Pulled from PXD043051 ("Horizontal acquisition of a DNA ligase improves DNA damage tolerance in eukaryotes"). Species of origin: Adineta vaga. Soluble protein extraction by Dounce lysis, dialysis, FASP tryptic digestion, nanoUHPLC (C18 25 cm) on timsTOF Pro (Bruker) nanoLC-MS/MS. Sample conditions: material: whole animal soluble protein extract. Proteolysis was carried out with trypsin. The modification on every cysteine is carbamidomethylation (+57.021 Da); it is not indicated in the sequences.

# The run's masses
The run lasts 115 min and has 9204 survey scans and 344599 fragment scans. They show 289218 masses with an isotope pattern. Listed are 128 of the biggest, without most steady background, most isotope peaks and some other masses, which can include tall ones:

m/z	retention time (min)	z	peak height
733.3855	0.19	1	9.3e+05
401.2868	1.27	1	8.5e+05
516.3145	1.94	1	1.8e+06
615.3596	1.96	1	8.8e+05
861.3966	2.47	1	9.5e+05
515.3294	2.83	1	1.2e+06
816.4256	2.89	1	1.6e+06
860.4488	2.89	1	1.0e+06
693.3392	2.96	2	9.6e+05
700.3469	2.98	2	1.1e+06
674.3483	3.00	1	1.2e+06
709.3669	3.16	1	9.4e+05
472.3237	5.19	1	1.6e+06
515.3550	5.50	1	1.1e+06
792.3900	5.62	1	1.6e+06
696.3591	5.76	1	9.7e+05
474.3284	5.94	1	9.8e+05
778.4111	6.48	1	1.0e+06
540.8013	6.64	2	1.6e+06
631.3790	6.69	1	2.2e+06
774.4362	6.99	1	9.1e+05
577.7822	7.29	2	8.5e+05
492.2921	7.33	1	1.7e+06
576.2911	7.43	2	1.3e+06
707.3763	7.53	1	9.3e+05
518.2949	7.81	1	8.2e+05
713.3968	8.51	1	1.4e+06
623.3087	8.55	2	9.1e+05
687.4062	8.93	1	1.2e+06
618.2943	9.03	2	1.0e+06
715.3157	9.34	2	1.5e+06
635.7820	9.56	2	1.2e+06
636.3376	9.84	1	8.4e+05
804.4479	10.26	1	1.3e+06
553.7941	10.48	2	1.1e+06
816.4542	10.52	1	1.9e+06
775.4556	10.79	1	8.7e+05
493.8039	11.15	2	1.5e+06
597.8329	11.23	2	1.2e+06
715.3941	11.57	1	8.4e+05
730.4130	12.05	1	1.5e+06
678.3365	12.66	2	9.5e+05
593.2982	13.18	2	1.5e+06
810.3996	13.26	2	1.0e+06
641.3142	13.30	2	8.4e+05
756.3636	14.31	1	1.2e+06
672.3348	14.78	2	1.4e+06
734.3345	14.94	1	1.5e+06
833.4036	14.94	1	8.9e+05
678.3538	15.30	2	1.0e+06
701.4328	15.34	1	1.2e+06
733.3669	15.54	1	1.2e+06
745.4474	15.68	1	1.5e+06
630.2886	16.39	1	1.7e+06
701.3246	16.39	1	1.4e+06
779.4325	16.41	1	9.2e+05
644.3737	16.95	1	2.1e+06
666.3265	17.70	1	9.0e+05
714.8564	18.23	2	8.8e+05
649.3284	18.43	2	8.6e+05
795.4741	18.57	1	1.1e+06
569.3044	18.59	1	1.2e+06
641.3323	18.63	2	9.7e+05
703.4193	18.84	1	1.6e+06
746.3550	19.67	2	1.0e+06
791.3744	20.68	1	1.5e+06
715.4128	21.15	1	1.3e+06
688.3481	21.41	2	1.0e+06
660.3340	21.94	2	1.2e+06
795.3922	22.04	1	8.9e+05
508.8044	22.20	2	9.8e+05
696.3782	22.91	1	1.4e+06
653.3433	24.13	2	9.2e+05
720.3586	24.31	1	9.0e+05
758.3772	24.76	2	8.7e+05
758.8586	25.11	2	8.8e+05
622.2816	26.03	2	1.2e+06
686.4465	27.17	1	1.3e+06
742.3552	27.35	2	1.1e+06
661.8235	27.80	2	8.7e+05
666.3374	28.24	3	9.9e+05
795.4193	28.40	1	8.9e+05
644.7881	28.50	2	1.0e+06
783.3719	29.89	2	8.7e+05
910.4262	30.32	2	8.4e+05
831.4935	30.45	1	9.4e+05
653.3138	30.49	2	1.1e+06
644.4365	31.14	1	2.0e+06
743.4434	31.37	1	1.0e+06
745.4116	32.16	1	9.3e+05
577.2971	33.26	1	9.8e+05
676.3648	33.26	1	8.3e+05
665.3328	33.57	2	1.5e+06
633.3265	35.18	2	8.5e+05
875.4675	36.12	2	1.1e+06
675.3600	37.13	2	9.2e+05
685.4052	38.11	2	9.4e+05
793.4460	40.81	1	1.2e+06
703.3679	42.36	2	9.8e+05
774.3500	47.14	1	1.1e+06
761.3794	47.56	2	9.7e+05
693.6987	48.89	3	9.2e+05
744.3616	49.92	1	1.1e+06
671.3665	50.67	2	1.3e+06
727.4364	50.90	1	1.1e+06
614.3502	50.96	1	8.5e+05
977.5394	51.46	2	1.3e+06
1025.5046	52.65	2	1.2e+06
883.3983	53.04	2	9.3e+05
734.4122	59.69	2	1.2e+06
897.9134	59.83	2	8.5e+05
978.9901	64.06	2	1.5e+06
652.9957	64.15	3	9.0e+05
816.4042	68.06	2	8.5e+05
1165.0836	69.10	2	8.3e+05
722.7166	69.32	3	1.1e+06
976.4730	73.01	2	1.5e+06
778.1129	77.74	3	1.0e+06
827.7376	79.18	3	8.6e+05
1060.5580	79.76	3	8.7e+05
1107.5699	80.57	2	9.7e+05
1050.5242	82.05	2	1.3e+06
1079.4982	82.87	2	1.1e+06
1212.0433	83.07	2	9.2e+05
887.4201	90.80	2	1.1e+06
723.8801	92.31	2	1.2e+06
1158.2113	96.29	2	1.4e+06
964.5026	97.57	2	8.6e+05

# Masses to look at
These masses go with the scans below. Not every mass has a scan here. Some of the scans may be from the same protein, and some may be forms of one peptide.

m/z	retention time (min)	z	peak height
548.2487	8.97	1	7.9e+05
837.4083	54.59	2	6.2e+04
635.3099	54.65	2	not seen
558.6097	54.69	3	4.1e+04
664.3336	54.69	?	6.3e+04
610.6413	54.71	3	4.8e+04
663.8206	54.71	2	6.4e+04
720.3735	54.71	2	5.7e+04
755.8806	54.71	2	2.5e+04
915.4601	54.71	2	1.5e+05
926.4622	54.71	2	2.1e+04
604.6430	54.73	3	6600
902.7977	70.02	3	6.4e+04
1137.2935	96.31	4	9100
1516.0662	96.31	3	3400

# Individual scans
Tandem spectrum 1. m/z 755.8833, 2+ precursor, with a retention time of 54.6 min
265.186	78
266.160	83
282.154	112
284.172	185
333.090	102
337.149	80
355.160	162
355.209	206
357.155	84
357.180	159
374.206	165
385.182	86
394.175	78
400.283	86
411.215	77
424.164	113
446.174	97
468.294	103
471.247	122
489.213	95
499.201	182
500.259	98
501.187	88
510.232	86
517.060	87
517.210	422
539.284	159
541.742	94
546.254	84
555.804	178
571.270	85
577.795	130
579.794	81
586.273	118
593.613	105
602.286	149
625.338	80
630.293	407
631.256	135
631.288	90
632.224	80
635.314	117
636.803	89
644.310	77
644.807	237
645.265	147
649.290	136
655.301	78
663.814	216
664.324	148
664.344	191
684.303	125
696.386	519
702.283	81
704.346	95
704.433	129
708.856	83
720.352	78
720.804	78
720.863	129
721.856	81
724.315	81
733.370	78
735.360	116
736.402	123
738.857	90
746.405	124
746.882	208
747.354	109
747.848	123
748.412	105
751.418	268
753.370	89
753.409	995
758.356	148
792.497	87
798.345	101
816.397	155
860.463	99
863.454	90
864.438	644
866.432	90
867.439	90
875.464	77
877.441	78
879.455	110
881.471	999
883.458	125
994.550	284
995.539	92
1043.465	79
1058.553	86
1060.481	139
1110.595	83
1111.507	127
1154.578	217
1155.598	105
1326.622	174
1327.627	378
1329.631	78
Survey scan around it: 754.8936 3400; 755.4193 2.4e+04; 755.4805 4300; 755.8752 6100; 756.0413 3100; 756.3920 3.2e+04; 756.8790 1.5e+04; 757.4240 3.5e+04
Fragment ions: {"y8": 881.47, "y7": 753.41, "y8-17": 864.44, "y6": 696.39, "b5": 517.21, "b6": 630.29, "y9": 994.55, "y10": 1154.58, "y12^2": 663.81, "precursor-18^2": 746.88, "y3": 355.21, "y2": 284.17, "b5-18": 499.20, "y12": 1326.62, "b4": 357.18, "b7": 758.36, "y10^2": 577.80, "y11^2": 635.31, "y4": 468.29, "int GDC": 333.09, "b8-17": 798.35, "int IGDC": 446.17, "a5": 489.21, "y2-18": 266.16, "b10": 1043.47, "y12-17^2": 655.30, "y13^2": 720.35}
Top hit: AIGDCIQGPMLAHK
Chance of being right: 99%
From: Dihydrolipoyl dehydrogenase (OXD698_LOCUS9951, A0A818SA88, Adineta steineri)

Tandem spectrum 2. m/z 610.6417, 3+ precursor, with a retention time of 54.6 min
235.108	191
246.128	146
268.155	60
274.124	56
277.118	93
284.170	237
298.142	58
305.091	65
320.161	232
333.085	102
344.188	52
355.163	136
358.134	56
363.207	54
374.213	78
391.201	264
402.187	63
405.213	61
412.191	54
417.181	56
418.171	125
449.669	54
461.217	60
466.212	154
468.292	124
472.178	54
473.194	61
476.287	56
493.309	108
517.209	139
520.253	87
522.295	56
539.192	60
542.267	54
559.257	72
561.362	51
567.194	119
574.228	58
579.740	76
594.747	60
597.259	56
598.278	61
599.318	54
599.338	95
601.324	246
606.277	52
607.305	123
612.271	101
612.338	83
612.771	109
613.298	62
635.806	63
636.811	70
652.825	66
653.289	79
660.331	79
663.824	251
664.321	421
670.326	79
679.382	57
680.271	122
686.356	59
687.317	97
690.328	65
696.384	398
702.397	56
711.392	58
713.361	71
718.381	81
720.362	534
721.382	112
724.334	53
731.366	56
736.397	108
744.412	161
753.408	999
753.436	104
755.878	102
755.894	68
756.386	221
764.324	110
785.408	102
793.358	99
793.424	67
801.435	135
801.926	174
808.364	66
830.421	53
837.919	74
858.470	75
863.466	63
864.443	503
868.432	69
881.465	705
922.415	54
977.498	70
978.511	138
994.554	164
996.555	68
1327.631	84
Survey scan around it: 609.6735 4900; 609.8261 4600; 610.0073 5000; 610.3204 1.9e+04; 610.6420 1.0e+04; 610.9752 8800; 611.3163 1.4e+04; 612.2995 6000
Against scan 1, this peptide measures about 319.15 Da heavier. The two peak together, so the shorter may have broken off the longer in the ion source. Recurring here: scan 1's y2, y4, y6, y7, y8, y9, y12^2 and y13^2.
Fragment ions: {"y7": 753.41, "y8": 881.47, "y13^2": 720.36, "y8-17": 864.44, "y6": 696.38, "b4": 391.20, "y12^2": 663.82, "y2": 284.17, "b3": 320.16, "y9": 994.55, "int DCIQ": 517.21, "y4": 468.29, "int GDC": 333.09, "y14^2": 755.88, "y5": 599.34, "int YAIG": 405.21}
Top hit: GVYAIGDCIQGPMLAHK
Chance of being right: 99%
From: Dihydrolipoyl dehydrogenase (OXD698_LOCUS9951, A0A818SA88, Adineta steineri)

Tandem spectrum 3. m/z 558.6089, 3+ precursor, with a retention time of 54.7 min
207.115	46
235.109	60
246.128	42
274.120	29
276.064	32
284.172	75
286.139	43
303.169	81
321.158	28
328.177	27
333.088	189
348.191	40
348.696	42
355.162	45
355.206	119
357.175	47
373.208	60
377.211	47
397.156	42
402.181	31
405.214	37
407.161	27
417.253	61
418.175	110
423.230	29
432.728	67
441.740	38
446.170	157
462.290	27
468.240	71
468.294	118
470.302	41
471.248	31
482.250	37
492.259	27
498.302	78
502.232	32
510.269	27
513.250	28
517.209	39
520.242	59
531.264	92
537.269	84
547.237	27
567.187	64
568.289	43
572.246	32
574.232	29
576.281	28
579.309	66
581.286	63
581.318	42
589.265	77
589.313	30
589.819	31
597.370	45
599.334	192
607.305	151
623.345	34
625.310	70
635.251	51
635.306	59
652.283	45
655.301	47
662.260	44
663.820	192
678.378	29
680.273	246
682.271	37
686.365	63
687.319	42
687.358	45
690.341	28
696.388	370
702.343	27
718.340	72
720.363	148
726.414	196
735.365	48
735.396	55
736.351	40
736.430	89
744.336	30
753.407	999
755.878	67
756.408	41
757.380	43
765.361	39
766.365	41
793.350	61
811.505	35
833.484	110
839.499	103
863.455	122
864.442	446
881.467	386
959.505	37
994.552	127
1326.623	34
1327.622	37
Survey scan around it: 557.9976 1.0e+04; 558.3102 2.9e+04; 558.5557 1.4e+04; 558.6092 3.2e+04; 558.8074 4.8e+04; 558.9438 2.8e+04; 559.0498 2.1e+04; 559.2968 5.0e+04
Against scan 2, this peptide measures about 156.10 Da lighter. The two peak together, so the shorter may have broken off the longer in the ion source. Shared peaks include scan 2's y5, y6, y7, y8, y9, y12^2, y13^2 and y14^2. Moved by the same mass: scan 2's b4 to 235.11 (b2 here).
Fragment ions: {"y7": 753.41, "y8-17": 864.44, "y8": 881.47, "y6": 696.39, "b6": 680.27, "y5": 599.33, "y12^2": 663.82, "int GDC": 333.09, "int IGDC": 446.17, "y13^2": 720.36, "y9": 994.55, "y3": 355.21, "y4": 468.29, "y2": 284.17, "y8-17^2": 432.73, "y14^2": 755.88, "b7": 793.35, "b2": 235.11, "b5": 520.24, "y11^2": 635.31, "y7^2": 377.21, "int AIGD": 357.18, "y12-17^2": 655.30, "a2": 207.12, "b6-18": 662.26, "int IGD": 286.14, "y6^2": 348.70, "int CI-28": 246.13, "b3": 348.19, "int DCIQ": 517.21, "a7": 765.36, "b4": 405.21, "y12 isotope": 1327.62, "y12": 1326.62, "b5-18": 502.23, "int DC": 276.06, "int CIQ": 402.18, "int CI": 274.12}
Top hit: YAIGDCIQGPMLAHK
Chance of being right: 99%
From: Dihydrolipoyl dehydrogenase (OXD698_LOCUS9951, A0A818SA88, Adineta steineri)

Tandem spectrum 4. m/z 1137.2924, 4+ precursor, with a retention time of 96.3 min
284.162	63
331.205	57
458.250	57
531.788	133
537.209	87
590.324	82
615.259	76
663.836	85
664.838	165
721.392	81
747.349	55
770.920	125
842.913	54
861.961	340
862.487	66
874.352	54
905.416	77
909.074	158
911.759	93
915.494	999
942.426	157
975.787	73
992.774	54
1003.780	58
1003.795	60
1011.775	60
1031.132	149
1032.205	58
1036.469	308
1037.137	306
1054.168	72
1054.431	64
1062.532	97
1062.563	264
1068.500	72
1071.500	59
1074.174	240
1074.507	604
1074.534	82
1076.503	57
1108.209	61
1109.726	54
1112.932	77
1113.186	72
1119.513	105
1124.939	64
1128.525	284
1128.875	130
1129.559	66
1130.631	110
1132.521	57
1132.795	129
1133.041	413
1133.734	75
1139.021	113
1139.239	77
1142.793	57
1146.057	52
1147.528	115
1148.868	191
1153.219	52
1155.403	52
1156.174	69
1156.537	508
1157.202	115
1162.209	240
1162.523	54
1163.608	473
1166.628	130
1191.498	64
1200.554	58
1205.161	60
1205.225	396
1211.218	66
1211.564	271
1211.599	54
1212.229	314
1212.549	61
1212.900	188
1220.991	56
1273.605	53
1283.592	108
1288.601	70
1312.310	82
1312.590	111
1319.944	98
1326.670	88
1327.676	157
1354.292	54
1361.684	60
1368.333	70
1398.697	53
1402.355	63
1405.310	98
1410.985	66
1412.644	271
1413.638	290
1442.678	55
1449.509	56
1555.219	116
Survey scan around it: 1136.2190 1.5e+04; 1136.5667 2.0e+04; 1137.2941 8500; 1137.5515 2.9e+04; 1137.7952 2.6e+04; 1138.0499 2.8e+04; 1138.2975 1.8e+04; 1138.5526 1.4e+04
Fragment ions: {"y8": 915.49, "b29^3 isotope": 1074.51, "y10": 1163.61, "precursor-17^4": 1133.04, "y15^2": 861.96, "b28^3": 1036.47, "b30^3": 1128.53, "b25^2": 1412.64, "y9": 1062.56, "b29^3": 1074.17, "b31^3": 1162.21, "b24^3": 909.07, "y9^2": 531.79, "precursor-18^4": 1132.80, "y11": 1326.67, "int YNCV": 537.21, "y11^2": 663.84, "y5": 590.32, "b6": 615.26, "b32^3": 1211.22, "int VPS": 284.16, "y8^2": 458.25, "y33^3": 1273.61}
Top hit: AEDEGIICVESIVSGHEPHIDYNCVPSVIYTFPEVSWIGK
Chance of being right: 90%
From: Dihydrolipoyl dehydrogenase (OXD698_LOCUS9951, A0A818SA88, Adineta steineri)

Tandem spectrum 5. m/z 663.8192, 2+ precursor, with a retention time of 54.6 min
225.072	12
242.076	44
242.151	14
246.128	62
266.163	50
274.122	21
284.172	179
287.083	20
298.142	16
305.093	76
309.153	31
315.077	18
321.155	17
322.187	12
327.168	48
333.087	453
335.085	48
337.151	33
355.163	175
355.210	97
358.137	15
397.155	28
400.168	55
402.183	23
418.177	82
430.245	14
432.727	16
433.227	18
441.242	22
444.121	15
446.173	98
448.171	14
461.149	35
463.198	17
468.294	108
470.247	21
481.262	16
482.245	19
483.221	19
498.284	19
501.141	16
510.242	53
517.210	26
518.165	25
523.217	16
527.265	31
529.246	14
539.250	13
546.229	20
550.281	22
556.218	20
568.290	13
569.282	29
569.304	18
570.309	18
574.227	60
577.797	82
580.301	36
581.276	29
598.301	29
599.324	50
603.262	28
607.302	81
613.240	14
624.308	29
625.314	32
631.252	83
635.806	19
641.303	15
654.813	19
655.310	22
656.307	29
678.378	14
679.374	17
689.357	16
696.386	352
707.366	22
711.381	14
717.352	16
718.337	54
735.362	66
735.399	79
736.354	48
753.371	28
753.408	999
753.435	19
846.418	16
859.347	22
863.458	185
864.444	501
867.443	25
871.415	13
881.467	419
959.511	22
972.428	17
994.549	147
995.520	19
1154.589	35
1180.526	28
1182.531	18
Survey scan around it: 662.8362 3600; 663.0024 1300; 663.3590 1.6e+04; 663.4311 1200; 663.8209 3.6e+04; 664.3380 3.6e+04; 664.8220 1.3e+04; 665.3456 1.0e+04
Compared with scan 1, the neutral mass is about 184.13 Da lighter. The two peak together, so the shorter may have broken off the longer in the ion source. Shared peaks include scan 1's y3, y4, y6, y7, y8, y9, y10 and y10^2. Moved by the same mass: scan 1's b5 to 333.09 (b3 here), b6 to 446.17 (b4 here), b7 to 574.23 (b5 here), b10 to 859.35 (b8 here).
Fragment ions: {"y7": 753.41, "y8-17": 864.44, "b3": 333.09, "y8": 881.47, "y6": 696.39, "y2": 284.17, "y9": 994.55, "y4": 468.29, "b4": 446.17, "y3": 355.21, "b6": 631.25, "a4": 418.18, "y10^2": 577.80, "a3": 305.09, "int CI-28": 246.13, "b5": 574.23, "y2-18": 266.16, "y10": 1154.59, "y10-17^2": 569.28, "b11": 1180.53, "int DCIQ": 517.21, "int CIQ": 402.18, "precursor-17^2": 655.31, "int PMLAH": 550.28, "y8^2": 441.24, "b8": 859.35, "int CI": 274.12, "b5-18": 556.22, "precursor-18^2": 654.81, "b3-18": 315.08, "b9": 972.43, "y8-17^2": 432.73, "int IQ": 242.15, "b6-18": 613.24, "int LAH": 322.19}
Top hit: GDCIQGPMLAHK
Chance of being right: 99%
From: Dihydrolipoyl dehydrogenase (OXD698_LOCUS9951, A0A818SA88, Adineta steineri)

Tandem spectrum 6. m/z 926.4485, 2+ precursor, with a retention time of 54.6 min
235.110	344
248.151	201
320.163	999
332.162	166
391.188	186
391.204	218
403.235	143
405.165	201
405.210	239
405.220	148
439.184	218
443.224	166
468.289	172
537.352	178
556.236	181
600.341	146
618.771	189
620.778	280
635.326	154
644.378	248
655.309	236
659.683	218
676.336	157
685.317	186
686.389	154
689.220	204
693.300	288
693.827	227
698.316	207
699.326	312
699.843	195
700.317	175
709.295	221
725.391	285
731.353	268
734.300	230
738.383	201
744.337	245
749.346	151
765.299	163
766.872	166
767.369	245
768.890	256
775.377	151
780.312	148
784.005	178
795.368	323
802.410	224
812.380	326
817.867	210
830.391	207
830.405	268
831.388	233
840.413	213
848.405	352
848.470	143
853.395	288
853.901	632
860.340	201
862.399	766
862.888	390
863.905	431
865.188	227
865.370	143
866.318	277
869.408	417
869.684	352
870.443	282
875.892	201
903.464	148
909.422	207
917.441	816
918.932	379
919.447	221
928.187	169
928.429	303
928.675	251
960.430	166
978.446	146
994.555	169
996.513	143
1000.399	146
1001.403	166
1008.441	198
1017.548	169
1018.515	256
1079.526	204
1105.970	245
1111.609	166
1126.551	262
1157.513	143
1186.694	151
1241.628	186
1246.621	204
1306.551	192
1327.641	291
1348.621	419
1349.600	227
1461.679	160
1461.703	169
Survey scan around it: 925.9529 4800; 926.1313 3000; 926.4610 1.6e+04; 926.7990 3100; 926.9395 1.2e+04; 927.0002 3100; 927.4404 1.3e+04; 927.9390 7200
Relative to scan 2, this peptide measures about 21.98 Da heavier. The peaks in common include scan 2's b3, b4, y4 and y9. Shifted by that mass, divided by the ion's charge: that scan's y13^2 to 731.35, y14^2 to 766.87.
Fragment ions: {"b3": 320.16, "precursor-18^2": 917.44, "y12": 1348.62, "y15^2": 848.41, "b16^2": 853.40, "y13^2": 731.35, "y14^2 isotope": 767.37, "b4": 391.20, "b7": 698.32, "y4": 468.29, "y9": 994.56, "y13": 1461.70, "y14^2": 766.87}
Top hit: GVYAIGDCIQGPMLAHK plus a sodium ion in place of a proton (+21.982 Da), site not determined
Chance of being right: 90%
From: Dihydrolipoyl dehydrogenase (OXD698_LOCUS9951, A0A818SA88, Adineta steineri)

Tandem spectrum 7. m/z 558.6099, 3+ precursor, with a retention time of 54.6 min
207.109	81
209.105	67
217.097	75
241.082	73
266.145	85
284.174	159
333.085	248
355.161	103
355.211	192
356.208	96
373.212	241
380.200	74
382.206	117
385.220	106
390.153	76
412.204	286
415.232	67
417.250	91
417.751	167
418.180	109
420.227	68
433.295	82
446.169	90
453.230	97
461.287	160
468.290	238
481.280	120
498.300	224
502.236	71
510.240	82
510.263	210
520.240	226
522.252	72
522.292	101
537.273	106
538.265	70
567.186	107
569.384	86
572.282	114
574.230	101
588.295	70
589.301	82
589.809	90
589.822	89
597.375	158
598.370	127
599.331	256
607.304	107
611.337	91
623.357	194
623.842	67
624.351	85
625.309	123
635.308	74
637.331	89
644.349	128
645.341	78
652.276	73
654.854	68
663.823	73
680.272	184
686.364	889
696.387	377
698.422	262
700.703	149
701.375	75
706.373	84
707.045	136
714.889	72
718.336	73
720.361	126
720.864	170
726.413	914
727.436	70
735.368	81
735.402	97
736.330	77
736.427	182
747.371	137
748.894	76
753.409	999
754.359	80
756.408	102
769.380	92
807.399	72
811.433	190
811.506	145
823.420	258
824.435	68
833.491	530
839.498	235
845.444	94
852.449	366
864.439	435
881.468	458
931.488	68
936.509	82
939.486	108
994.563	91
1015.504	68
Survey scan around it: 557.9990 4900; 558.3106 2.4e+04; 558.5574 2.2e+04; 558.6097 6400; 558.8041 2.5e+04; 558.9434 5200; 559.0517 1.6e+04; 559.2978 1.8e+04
Same precursor as scan 3 and at about the same time. Recurring here: scan 3's y4, y5, y6, y7, y8, y11^2, y12^2 and y13^2.
Fragment ions: {"y7": 753.41, "y8": 881.47, "y8-17": 864.44, "y6": 696.39, "y5": 599.33, "int GDC": 333.09, "y4": 468.29, "b5": 520.24, "y3": 355.21, "b6": 680.27, "y13^2 isotope": 720.86, "y2": 284.17, "y14-17^2": 747.37, "y13^2": 720.36, "int MLAH": 453.23, "int IGDC": 446.17, "b2-18": 217.10, "y11^2": 635.31, "a6": 652.28, "y12^2": 663.82, "b5-18": 502.24}
Top hit: YAIGDCIQGPMLAHK
Chance of being right: 99%
From: Dihydrolipoyl dehydrogenase (OXD698_LOCUS9951, A0A818SA88, Adineta steineri)

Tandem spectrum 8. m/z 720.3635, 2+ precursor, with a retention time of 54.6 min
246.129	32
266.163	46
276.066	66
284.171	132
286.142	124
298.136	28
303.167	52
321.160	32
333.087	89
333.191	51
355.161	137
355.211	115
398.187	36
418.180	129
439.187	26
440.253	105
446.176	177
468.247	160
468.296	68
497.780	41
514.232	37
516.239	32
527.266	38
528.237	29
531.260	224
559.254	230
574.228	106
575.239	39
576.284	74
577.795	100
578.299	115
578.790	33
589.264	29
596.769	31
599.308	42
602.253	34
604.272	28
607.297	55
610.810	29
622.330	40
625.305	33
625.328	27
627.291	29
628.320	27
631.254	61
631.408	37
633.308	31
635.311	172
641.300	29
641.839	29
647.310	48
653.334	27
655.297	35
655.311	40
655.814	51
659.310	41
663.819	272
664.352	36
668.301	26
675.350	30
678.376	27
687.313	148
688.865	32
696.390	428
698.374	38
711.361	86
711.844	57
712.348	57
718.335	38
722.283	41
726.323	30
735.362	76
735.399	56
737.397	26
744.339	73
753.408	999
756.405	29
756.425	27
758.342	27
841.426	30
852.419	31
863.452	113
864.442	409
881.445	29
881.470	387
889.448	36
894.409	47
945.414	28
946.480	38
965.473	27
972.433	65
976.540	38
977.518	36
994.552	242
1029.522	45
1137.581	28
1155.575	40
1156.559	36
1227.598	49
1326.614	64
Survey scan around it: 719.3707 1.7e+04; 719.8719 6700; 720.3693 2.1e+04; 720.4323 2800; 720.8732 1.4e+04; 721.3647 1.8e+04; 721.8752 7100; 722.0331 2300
Relative to scan 1, this peptide measures about 71.04 Da lighter. The two peak together, so the shorter may have broken off the longer in the ion source. Shared peaks include that scan's y6, y7, y8, y9, y10^2, y11^2, y12 and y12^2. Moved by the same mass: that scan's b4 to 286.14 (b3 here), b5 to 446.18 (b4 here), b6 to 559.25 (b5 here), b7 to 687.31 (b6 here), b10 to 972.43 (b9 here).
Fragment ions: {"y7": 753.41, "y6": 696.39, "y8-17": 864.44, "y8": 881.47, "y12^2": 663.82, "y9": 994.55, "b5": 559.25, "a5": 531.26, "b4": 446.18, "y11^2": 635.31, "b6": 687.31, "y2": 284.17, "a4": 418.18, "b3": 286.14, "y3": 355.21, "y10^2 isotope": 578.30, "y10^2": 577.80, "int GDC": 333.09, "precursor-18^2": 711.36, "b7": 744.34, "y4": 468.30, "int DC": 276.07, "b9": 972.43, "y12": 1326.61, "precursor-17^2 isotope": 712.35, "precursor-17^2": 711.84, "y12-17^2 isotope": 655.81, "b12^2": 647.31, "y2-18": 266.16, "y9^2": 497.78, "y12-17^2": 655.31, "y9-17": 977.52, "b11": 1156.56, "b7-18": 726.32}
Top hit: IGDCIQGPMLAHK
Chance of being right: 99%
From: Dihydrolipoyl dehydrogenase (OXD698_LOCUS9951, A0A818SA88, Adineta steineri)

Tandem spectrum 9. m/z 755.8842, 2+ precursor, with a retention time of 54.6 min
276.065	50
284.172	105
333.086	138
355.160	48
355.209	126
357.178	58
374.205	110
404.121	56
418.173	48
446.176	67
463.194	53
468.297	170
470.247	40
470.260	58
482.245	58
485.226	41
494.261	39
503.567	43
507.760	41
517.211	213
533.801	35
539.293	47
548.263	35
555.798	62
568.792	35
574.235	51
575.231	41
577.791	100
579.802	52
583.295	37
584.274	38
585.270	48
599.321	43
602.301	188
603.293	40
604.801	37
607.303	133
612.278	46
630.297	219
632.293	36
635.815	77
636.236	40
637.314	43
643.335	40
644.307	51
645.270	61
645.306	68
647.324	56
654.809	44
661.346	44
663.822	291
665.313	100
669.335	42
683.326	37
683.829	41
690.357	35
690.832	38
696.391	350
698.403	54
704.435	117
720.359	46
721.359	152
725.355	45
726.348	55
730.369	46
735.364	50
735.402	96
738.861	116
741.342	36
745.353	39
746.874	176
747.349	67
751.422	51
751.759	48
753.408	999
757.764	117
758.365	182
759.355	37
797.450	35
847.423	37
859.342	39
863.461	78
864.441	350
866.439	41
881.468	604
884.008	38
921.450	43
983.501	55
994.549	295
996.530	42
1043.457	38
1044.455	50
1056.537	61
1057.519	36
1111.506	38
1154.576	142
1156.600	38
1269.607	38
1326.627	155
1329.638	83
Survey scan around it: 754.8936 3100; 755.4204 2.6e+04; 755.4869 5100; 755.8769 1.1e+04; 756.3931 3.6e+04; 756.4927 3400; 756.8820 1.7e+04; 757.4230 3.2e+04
Same precursor as scan 1 and at about the same time. The peaks in common include that scan's y7, y8, y9, y10, y10^2, y12, y12^2 and y13^2.
Fragment ions: {"y7": 753.41, "y8": 881.47, "y6": 696.39, "y8-17": 864.44, "y9": 994.55, "y12^2": 663.82, "b6": 630.30, "b5": 517.21, "a6": 602.30, "b7": 758.37, "precursor-18^2": 746.87, "y4": 468.30, "y12": 1326.63, "y10": 1154.58, "int GDC": 333.09, "y3": 355.21, "y2": 284.17, "y10^2": 577.79, "b4": 357.18, "int DC": 276.07, "b6-18": 612.28, "y13^2": 720.36, "y12-18^2": 654.81, "y11": 1269.61, "b10": 1043.46}
Top hit: AIGDCIQGPMLAHK
Chance of being right: 99%
From: Dihydrolipoyl dehydrogenase (OXD698_LOCUS9951, A0A818SA88, Adineta steineri)

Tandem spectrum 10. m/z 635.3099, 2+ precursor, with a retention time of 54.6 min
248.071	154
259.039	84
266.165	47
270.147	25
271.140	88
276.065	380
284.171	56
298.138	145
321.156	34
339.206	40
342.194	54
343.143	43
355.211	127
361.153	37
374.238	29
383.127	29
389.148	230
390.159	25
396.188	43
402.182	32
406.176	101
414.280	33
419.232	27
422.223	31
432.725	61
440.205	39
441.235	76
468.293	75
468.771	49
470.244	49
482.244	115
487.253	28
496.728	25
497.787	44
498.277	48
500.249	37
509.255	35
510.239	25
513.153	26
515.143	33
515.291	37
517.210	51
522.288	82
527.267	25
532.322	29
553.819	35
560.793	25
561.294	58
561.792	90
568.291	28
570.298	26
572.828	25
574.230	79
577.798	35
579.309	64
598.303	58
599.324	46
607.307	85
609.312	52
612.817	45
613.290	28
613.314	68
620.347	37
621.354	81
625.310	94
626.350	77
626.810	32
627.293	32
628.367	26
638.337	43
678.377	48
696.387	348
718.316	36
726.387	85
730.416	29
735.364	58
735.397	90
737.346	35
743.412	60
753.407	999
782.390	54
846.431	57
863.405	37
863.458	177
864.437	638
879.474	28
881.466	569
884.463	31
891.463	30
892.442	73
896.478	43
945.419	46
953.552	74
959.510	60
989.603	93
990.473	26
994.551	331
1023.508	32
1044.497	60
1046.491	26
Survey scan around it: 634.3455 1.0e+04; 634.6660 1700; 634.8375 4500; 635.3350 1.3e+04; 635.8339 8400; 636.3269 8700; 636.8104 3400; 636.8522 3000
Compared with scan 5, this peptide measures about 57.02 Da lighter. Shared peaks include that scan's y3, y4, y6, y7, y8, y8^2, y9 and y10^2. Moved by the same mass: scan 5's b3 to 276.07 (b2 here), b4 to 389.15 (b3 here), b5 to 517.21 (b4 here), b6 to 574.23 (b5 here).
Fragment ions: {"y7": 753.41, "y8-17": 864.44, "y8": 881.47, "b2": 276.07, "y6": 696.39, "y9": 994.55, "b3": 389.15, "a2": 248.07, "y3": 355.21, "b5": 574.23, "y8^2": 441.24, "y4": 468.29, "y8-17^2": 432.73, "y2": 284.17, "b4": 517.21, "y5": 599.32, "y9^2": 497.79, "a3": 361.15, "y10^2": 577.80, "int CIQ": 402.18}
Top hit: DCIQGPMLAHK
Chance of being right: 99%
From: Dihydrolipoyl dehydrogenase (OXD698_LOCUS9951, A0A818SA88, Adineta steineri)

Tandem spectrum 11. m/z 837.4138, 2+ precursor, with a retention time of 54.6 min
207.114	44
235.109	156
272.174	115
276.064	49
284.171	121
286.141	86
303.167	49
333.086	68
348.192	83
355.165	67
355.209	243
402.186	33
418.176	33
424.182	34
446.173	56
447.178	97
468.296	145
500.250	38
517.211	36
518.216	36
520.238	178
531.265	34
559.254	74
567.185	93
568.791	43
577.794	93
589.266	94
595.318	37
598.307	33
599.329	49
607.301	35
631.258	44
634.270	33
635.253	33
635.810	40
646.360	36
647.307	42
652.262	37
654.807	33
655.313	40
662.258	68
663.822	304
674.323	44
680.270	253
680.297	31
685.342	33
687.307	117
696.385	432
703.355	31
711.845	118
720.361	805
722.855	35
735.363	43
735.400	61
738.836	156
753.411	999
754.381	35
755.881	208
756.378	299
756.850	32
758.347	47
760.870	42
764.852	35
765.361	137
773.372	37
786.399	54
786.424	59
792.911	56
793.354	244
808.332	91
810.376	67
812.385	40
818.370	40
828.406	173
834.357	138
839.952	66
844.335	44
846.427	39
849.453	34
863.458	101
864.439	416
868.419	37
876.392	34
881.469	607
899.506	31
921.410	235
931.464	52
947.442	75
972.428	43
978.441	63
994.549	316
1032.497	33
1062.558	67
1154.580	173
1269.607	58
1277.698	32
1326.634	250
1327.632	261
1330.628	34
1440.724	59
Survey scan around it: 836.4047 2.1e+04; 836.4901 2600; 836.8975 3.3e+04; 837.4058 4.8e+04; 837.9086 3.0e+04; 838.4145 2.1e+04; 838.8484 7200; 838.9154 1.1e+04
Same neutral mass as scan 7, in a different charge state and at about the same time. Shared peaks include that scan's y3, y4, y5, y6, y7, y8, y12^2 and y13^2.
Fragment ions: {"y7": 753.41, "y13^2": 720.36, "y8": 881.47, "y6": 696.39, "y8-17": 864.44, "y9": 994.55, "y12^2": 663.82, "y14^2 isotope": 756.38, "y12 isotope": 1327.63, "b6": 680.27, "y12": 1326.63, "b7": 793.35, "y3": 355.21, "b8": 921.41, "y14^2": 755.88, "b5": 520.24, "y10": 1154.58, "precursor-18^2": 828.41, "b2": 235.11, "y4": 468.30, "a7": 765.36, "y2": 284.17, "y13-17^2": 711.85, "y10^2": 577.79, "int IGD": 286.14, "b3": 348.19, "int GDC": 333.09, "b6-18": 662.26, "b9": 978.44, "y11": 1269.61, "int IGDC": 446.17, "int DC": 276.06, "y5": 599.33, "a2": 207.11, "y12-17^2": 655.31, "int DCIQ": 517.21, "y12-18^2": 654.81}
Top hit: YAIGDCIQGPMLAHK
Chance of being right: 99%
From: Dihydrolipoyl dehydrogenase (OXD698_LOCUS9951, A0A818SA88, Adineta steineri)

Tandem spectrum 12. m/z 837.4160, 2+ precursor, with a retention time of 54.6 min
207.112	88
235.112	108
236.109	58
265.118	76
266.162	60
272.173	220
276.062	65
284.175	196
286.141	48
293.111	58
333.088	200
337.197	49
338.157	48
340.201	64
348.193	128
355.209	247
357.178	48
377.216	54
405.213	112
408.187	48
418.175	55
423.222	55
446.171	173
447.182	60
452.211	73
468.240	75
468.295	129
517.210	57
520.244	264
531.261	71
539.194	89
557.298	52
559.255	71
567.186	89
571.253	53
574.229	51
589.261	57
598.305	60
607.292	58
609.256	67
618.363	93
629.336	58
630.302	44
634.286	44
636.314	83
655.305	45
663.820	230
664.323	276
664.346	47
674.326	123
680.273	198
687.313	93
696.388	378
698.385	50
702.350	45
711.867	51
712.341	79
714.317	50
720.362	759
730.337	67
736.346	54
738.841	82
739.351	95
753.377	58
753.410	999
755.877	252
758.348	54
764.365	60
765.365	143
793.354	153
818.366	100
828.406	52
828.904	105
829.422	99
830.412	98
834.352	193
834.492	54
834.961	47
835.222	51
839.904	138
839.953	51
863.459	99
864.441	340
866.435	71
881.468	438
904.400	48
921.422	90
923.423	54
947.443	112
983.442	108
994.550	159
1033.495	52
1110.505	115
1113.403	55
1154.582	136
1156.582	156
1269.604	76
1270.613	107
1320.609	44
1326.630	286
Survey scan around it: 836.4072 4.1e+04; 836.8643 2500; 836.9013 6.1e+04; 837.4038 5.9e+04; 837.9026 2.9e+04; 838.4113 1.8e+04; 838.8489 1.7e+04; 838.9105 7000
Same precursor as scan 11 and at about the same time. The peaks in common include that scan's y8, y9, y10, y11, y12, y12^2, y13^2 and y14^2.
Fragment ions: {"y7": 753.41, "y13^2": 720.36, "y8": 881.47, "y6": 696.39, "y8-17": 864.44, "y12": 1326.63, "y12^2 isotope": 664.32, "b5": 520.24, "y14^2": 755.88, "y3": 355.21, "y12^2": 663.82, "int GDC": 333.09, "b6": 680.27, "y2": 284.18, "int IGDC": 446.17, "y9": 994.55, "b7": 793.35, "a7": 765.37, "y10": 1154.58, "y4": 468.30, "b3": 348.19, "b4": 405.21, "b2": 235.11, "y11 isotope": 1270.61, "precursor-17^2": 828.90, "b8": 921.42, "a2": 207.11, "y11": 1269.60, "y2-18": 266.16, "b14^2": 764.37, "int DCIQ": 517.21, "precursor-18^2": 828.41, "y3-18": 337.20, "int AIGD": 357.18, "int IGD": 286.14, "b8-17": 904.40, "y12-17^2": 655.31}
Top hit: YAIGDCIQGPMLAHK
Chance of being right: 99%
From: Dihydrolipoyl dehydrogenase (OXD698_LOCUS9951, A0A818SA88, Adineta steineri)

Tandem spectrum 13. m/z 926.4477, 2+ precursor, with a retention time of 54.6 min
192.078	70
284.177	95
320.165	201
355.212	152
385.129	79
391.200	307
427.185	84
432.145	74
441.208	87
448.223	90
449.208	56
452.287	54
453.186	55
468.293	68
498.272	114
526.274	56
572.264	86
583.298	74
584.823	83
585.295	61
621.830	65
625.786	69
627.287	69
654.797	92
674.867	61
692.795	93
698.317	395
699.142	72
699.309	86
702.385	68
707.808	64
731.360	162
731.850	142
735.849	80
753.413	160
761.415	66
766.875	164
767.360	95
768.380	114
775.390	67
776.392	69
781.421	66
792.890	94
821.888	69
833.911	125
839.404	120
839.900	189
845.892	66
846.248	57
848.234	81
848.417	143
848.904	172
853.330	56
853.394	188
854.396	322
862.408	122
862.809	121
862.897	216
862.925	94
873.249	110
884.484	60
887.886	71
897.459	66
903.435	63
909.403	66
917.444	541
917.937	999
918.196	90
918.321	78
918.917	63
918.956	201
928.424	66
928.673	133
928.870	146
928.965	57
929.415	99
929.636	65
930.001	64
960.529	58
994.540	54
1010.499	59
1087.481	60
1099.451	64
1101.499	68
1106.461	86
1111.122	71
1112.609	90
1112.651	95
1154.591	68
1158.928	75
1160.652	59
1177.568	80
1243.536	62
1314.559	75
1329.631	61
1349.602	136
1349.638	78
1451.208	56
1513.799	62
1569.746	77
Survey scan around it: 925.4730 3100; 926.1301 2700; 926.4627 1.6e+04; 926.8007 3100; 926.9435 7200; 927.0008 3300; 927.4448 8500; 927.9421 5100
The same precursor as scan 6 and at about the same time. Recurring here: scan 6's b4, b7, b16^2, y4, y9, y13^2, y14^2 and y15^2.
Fragment ions: {"precursor-17^2": 917.94, "precursor-18^2": 917.44, "b7": 698.32, "b4": 391.20, "b3": 320.17, "y15-17^2": 839.90, "b16^2": 853.39, "y14^2": 766.88, "y13^2": 731.36, "y7": 753.41, "y3": 355.21, "y15^2": 848.42, "y15-18^2": 839.40, "y2": 284.18, "y4": 468.29, "y10": 1154.59, "y9": 994.54}
Top hit: GVYAIGDCIQGPMLAHK with a sodium ion in place of a proton (+21.982 Da) (unlocalised)
Chance of being right: 90%
From: Dihydrolipoyl dehydrogenase (OXD698_LOCUS9951, A0A818SA88, Adineta steineri)

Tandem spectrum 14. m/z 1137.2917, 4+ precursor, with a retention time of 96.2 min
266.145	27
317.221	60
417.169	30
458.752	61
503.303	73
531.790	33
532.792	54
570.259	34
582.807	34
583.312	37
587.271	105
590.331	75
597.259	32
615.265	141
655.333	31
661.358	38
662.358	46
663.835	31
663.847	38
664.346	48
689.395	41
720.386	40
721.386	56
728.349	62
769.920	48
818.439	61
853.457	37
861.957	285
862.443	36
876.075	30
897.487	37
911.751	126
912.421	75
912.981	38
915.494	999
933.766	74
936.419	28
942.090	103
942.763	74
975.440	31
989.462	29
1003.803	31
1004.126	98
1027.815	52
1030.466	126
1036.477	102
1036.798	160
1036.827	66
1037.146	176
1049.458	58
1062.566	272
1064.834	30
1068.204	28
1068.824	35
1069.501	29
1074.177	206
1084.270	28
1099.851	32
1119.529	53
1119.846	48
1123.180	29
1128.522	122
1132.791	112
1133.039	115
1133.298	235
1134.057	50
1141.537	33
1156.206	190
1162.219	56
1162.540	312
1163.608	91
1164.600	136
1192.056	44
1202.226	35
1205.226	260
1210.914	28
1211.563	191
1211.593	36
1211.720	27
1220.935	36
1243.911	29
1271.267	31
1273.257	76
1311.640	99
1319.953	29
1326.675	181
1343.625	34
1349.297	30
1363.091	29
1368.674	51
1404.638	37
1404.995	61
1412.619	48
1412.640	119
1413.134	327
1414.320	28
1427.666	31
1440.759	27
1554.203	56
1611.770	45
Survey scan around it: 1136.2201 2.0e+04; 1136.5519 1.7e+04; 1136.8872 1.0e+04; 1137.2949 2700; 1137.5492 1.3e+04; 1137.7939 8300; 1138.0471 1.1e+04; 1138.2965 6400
The same precursor as scan 4 and at about the same time. Recurring here: that scan's y5, y8, y9, y9^2, y10, y11, y11^2 and y15^2.
Fragment ions: {"y8": 915.49, "b25^2 isotope": 1413.13, "y15^2": 861.96, "y9": 1062.57, "precursor-17^4 isotope": 1133.30, "b29^3": 1074.18, "y11": 1326.68, "b6": 615.27, "b19^2": 1030.47, "b30^3": 1128.52, "b25^2": 1412.64, "precursor-17^4": 1133.04, "precursor-18^4": 1132.79, "a6": 587.27, "b25^3": 942.09, "b28^3": 1036.48, "y10": 1163.61, "y5": 590.33, "y4": 503.30, "b7": 728.35, "y7": 818.44, "y3": 317.22, "b31^3": 1162.22, "b28^2": 1554.20, "y13^2": 769.92, "y6": 689.40, "y12^2": 720.39, "int PSVIYT": 661.36, "y15-17^2": 853.46, "y8-18": 897.49, "y9^2": 531.79, "b6-18": 597.26, "y11-17^2": 655.33, "y11^2": 663.84, "b24^2": 1363.09}
Top hit: AEDEGIICVESIVSGHEPHIDYNCVPSVIYTFPEVSWIGK
Chance of being right: 90%
From: Dihydrolipoyl dehydrogenase (OXD698_LOCUS9951, A0A818SA88, Adineta steineri)

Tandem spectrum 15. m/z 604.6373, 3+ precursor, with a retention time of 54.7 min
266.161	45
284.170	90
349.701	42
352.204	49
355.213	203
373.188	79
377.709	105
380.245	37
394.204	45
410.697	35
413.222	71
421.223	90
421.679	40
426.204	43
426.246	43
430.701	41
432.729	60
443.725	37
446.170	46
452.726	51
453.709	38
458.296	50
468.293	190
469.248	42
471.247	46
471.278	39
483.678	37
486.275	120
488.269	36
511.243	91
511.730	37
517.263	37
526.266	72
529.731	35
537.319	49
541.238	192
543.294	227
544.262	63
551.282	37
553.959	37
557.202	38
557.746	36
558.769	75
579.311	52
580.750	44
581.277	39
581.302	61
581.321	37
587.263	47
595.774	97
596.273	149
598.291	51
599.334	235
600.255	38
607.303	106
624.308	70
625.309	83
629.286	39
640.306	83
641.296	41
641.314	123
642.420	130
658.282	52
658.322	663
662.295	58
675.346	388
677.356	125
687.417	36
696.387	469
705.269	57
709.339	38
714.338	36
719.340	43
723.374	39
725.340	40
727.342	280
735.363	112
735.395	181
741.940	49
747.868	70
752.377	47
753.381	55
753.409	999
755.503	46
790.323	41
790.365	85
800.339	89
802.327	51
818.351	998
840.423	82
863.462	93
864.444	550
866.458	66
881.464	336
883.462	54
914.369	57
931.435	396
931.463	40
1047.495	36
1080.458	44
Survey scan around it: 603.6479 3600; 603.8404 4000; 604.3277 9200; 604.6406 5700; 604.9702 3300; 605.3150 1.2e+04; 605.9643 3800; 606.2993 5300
Fragment ions: no assignments
Top hit: no reliable match

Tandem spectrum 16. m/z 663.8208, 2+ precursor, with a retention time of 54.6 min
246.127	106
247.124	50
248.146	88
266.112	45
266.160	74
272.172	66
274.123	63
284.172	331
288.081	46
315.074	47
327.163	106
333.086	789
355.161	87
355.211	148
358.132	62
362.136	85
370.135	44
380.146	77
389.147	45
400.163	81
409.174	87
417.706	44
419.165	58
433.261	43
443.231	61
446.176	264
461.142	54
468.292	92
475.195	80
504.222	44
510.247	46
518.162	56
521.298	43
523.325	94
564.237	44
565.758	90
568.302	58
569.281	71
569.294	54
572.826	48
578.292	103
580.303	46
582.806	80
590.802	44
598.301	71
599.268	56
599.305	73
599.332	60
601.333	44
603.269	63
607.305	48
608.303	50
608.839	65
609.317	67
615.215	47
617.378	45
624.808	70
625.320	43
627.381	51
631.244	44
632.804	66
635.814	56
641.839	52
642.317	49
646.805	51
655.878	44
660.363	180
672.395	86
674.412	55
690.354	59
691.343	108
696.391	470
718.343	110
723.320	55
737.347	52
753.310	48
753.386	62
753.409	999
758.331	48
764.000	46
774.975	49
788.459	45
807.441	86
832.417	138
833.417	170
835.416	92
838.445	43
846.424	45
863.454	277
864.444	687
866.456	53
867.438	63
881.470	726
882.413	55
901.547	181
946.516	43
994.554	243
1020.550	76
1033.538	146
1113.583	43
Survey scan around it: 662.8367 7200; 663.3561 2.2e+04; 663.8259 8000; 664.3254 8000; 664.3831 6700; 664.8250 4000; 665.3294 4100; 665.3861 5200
The same precursor as scan 5 and at about the same time. Recurring here: scan 5's b6, y2, y3, y4, y6, y7, y8 and y9.
Fragment ions: {"y7": 753.41, "b3": 333.09, "y8": 881.47, "y8-17": 864.44, "y6": 696.39, "y2": 284.17, "b4": 446.18, "y9": 994.55, "y3": 355.21, "int CI-28": 246.13, "y4": 468.29, "y2-18": 266.16, "y10-17^2": 569.28, "int CI": 274.12, "y5": 599.33, "b3-18": 315.07, "int DCI": 389.15, "b6": 631.24}
Top hit: GDCIQGPMLAHK
Chance of being right: 99%
From: Dihydrolipoyl dehydrogenase (OXD698_LOCUS9951, A0A818SA88, Adineta steineri)

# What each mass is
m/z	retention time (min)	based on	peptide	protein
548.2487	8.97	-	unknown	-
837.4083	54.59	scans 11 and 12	YAIGDCIQGPMLAHK	Dihydrolipoyl dehydrogenase (A0A818SA88)
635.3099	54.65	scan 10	DCIQGPMLAHK	Dihydrolipoyl dehydrogenase (A0A818SA88)
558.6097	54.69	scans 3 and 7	YAIGDCIQGPMLAHK	Dihydrolipoyl dehydrogenase (A0A818SA88)
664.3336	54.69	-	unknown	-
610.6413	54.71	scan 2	GVYAIGDCIQGPMLAHK	Dihydrolipoyl dehydrogenase (A0A818SA88)
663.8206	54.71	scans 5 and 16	GDCIQGPMLAHK	Dihydrolipoyl dehydrogenase (A0A818SA88)
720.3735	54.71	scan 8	IGDCIQGPMLAHK	Dihydrolipoyl dehydrogenase (A0A818SA88)
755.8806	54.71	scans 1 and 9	AIGDCIQGPMLAHK	Dihydrolipoyl dehydrogenase (A0A818SA88)
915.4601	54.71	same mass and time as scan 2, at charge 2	GVYAIGDCIQGPMLAHK	Dihydrolipoyl dehydrogenase (A0A818SA88)
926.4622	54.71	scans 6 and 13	GVYAIGDCIQGPMLAHK plus a sodium ion in place of a proton (+21.982 Da), site not determined	Dihydrolipoyl dehydrogenase (A0A818SA88)
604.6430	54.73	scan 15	unknown	-
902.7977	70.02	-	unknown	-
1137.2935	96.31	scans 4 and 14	AEDEGIICVESIVSGHEPHIDYNCVPSVIYTFPEVSWIGK	Dihydrolipoyl dehydrogenase (A0A818SA88)
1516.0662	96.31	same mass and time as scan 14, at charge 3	AEDEGIICVESIVSGHEPHIDYNCVPSVIYTFPEVSWIGK	Dihydrolipoyl dehydrogenase (A0A818SA88)

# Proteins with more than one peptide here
- Scans 1, 2, 3, 4, 5, 6, 7, 8, 9, 10, 11, 12, 13, 14 and 16: 7 peptides of Dihydrolipoyl dehydrogenase (OXD698_LOCUS9951, A0A818SA88, Adineta steineri). These scans cover residues 347-403 of its 509 residues.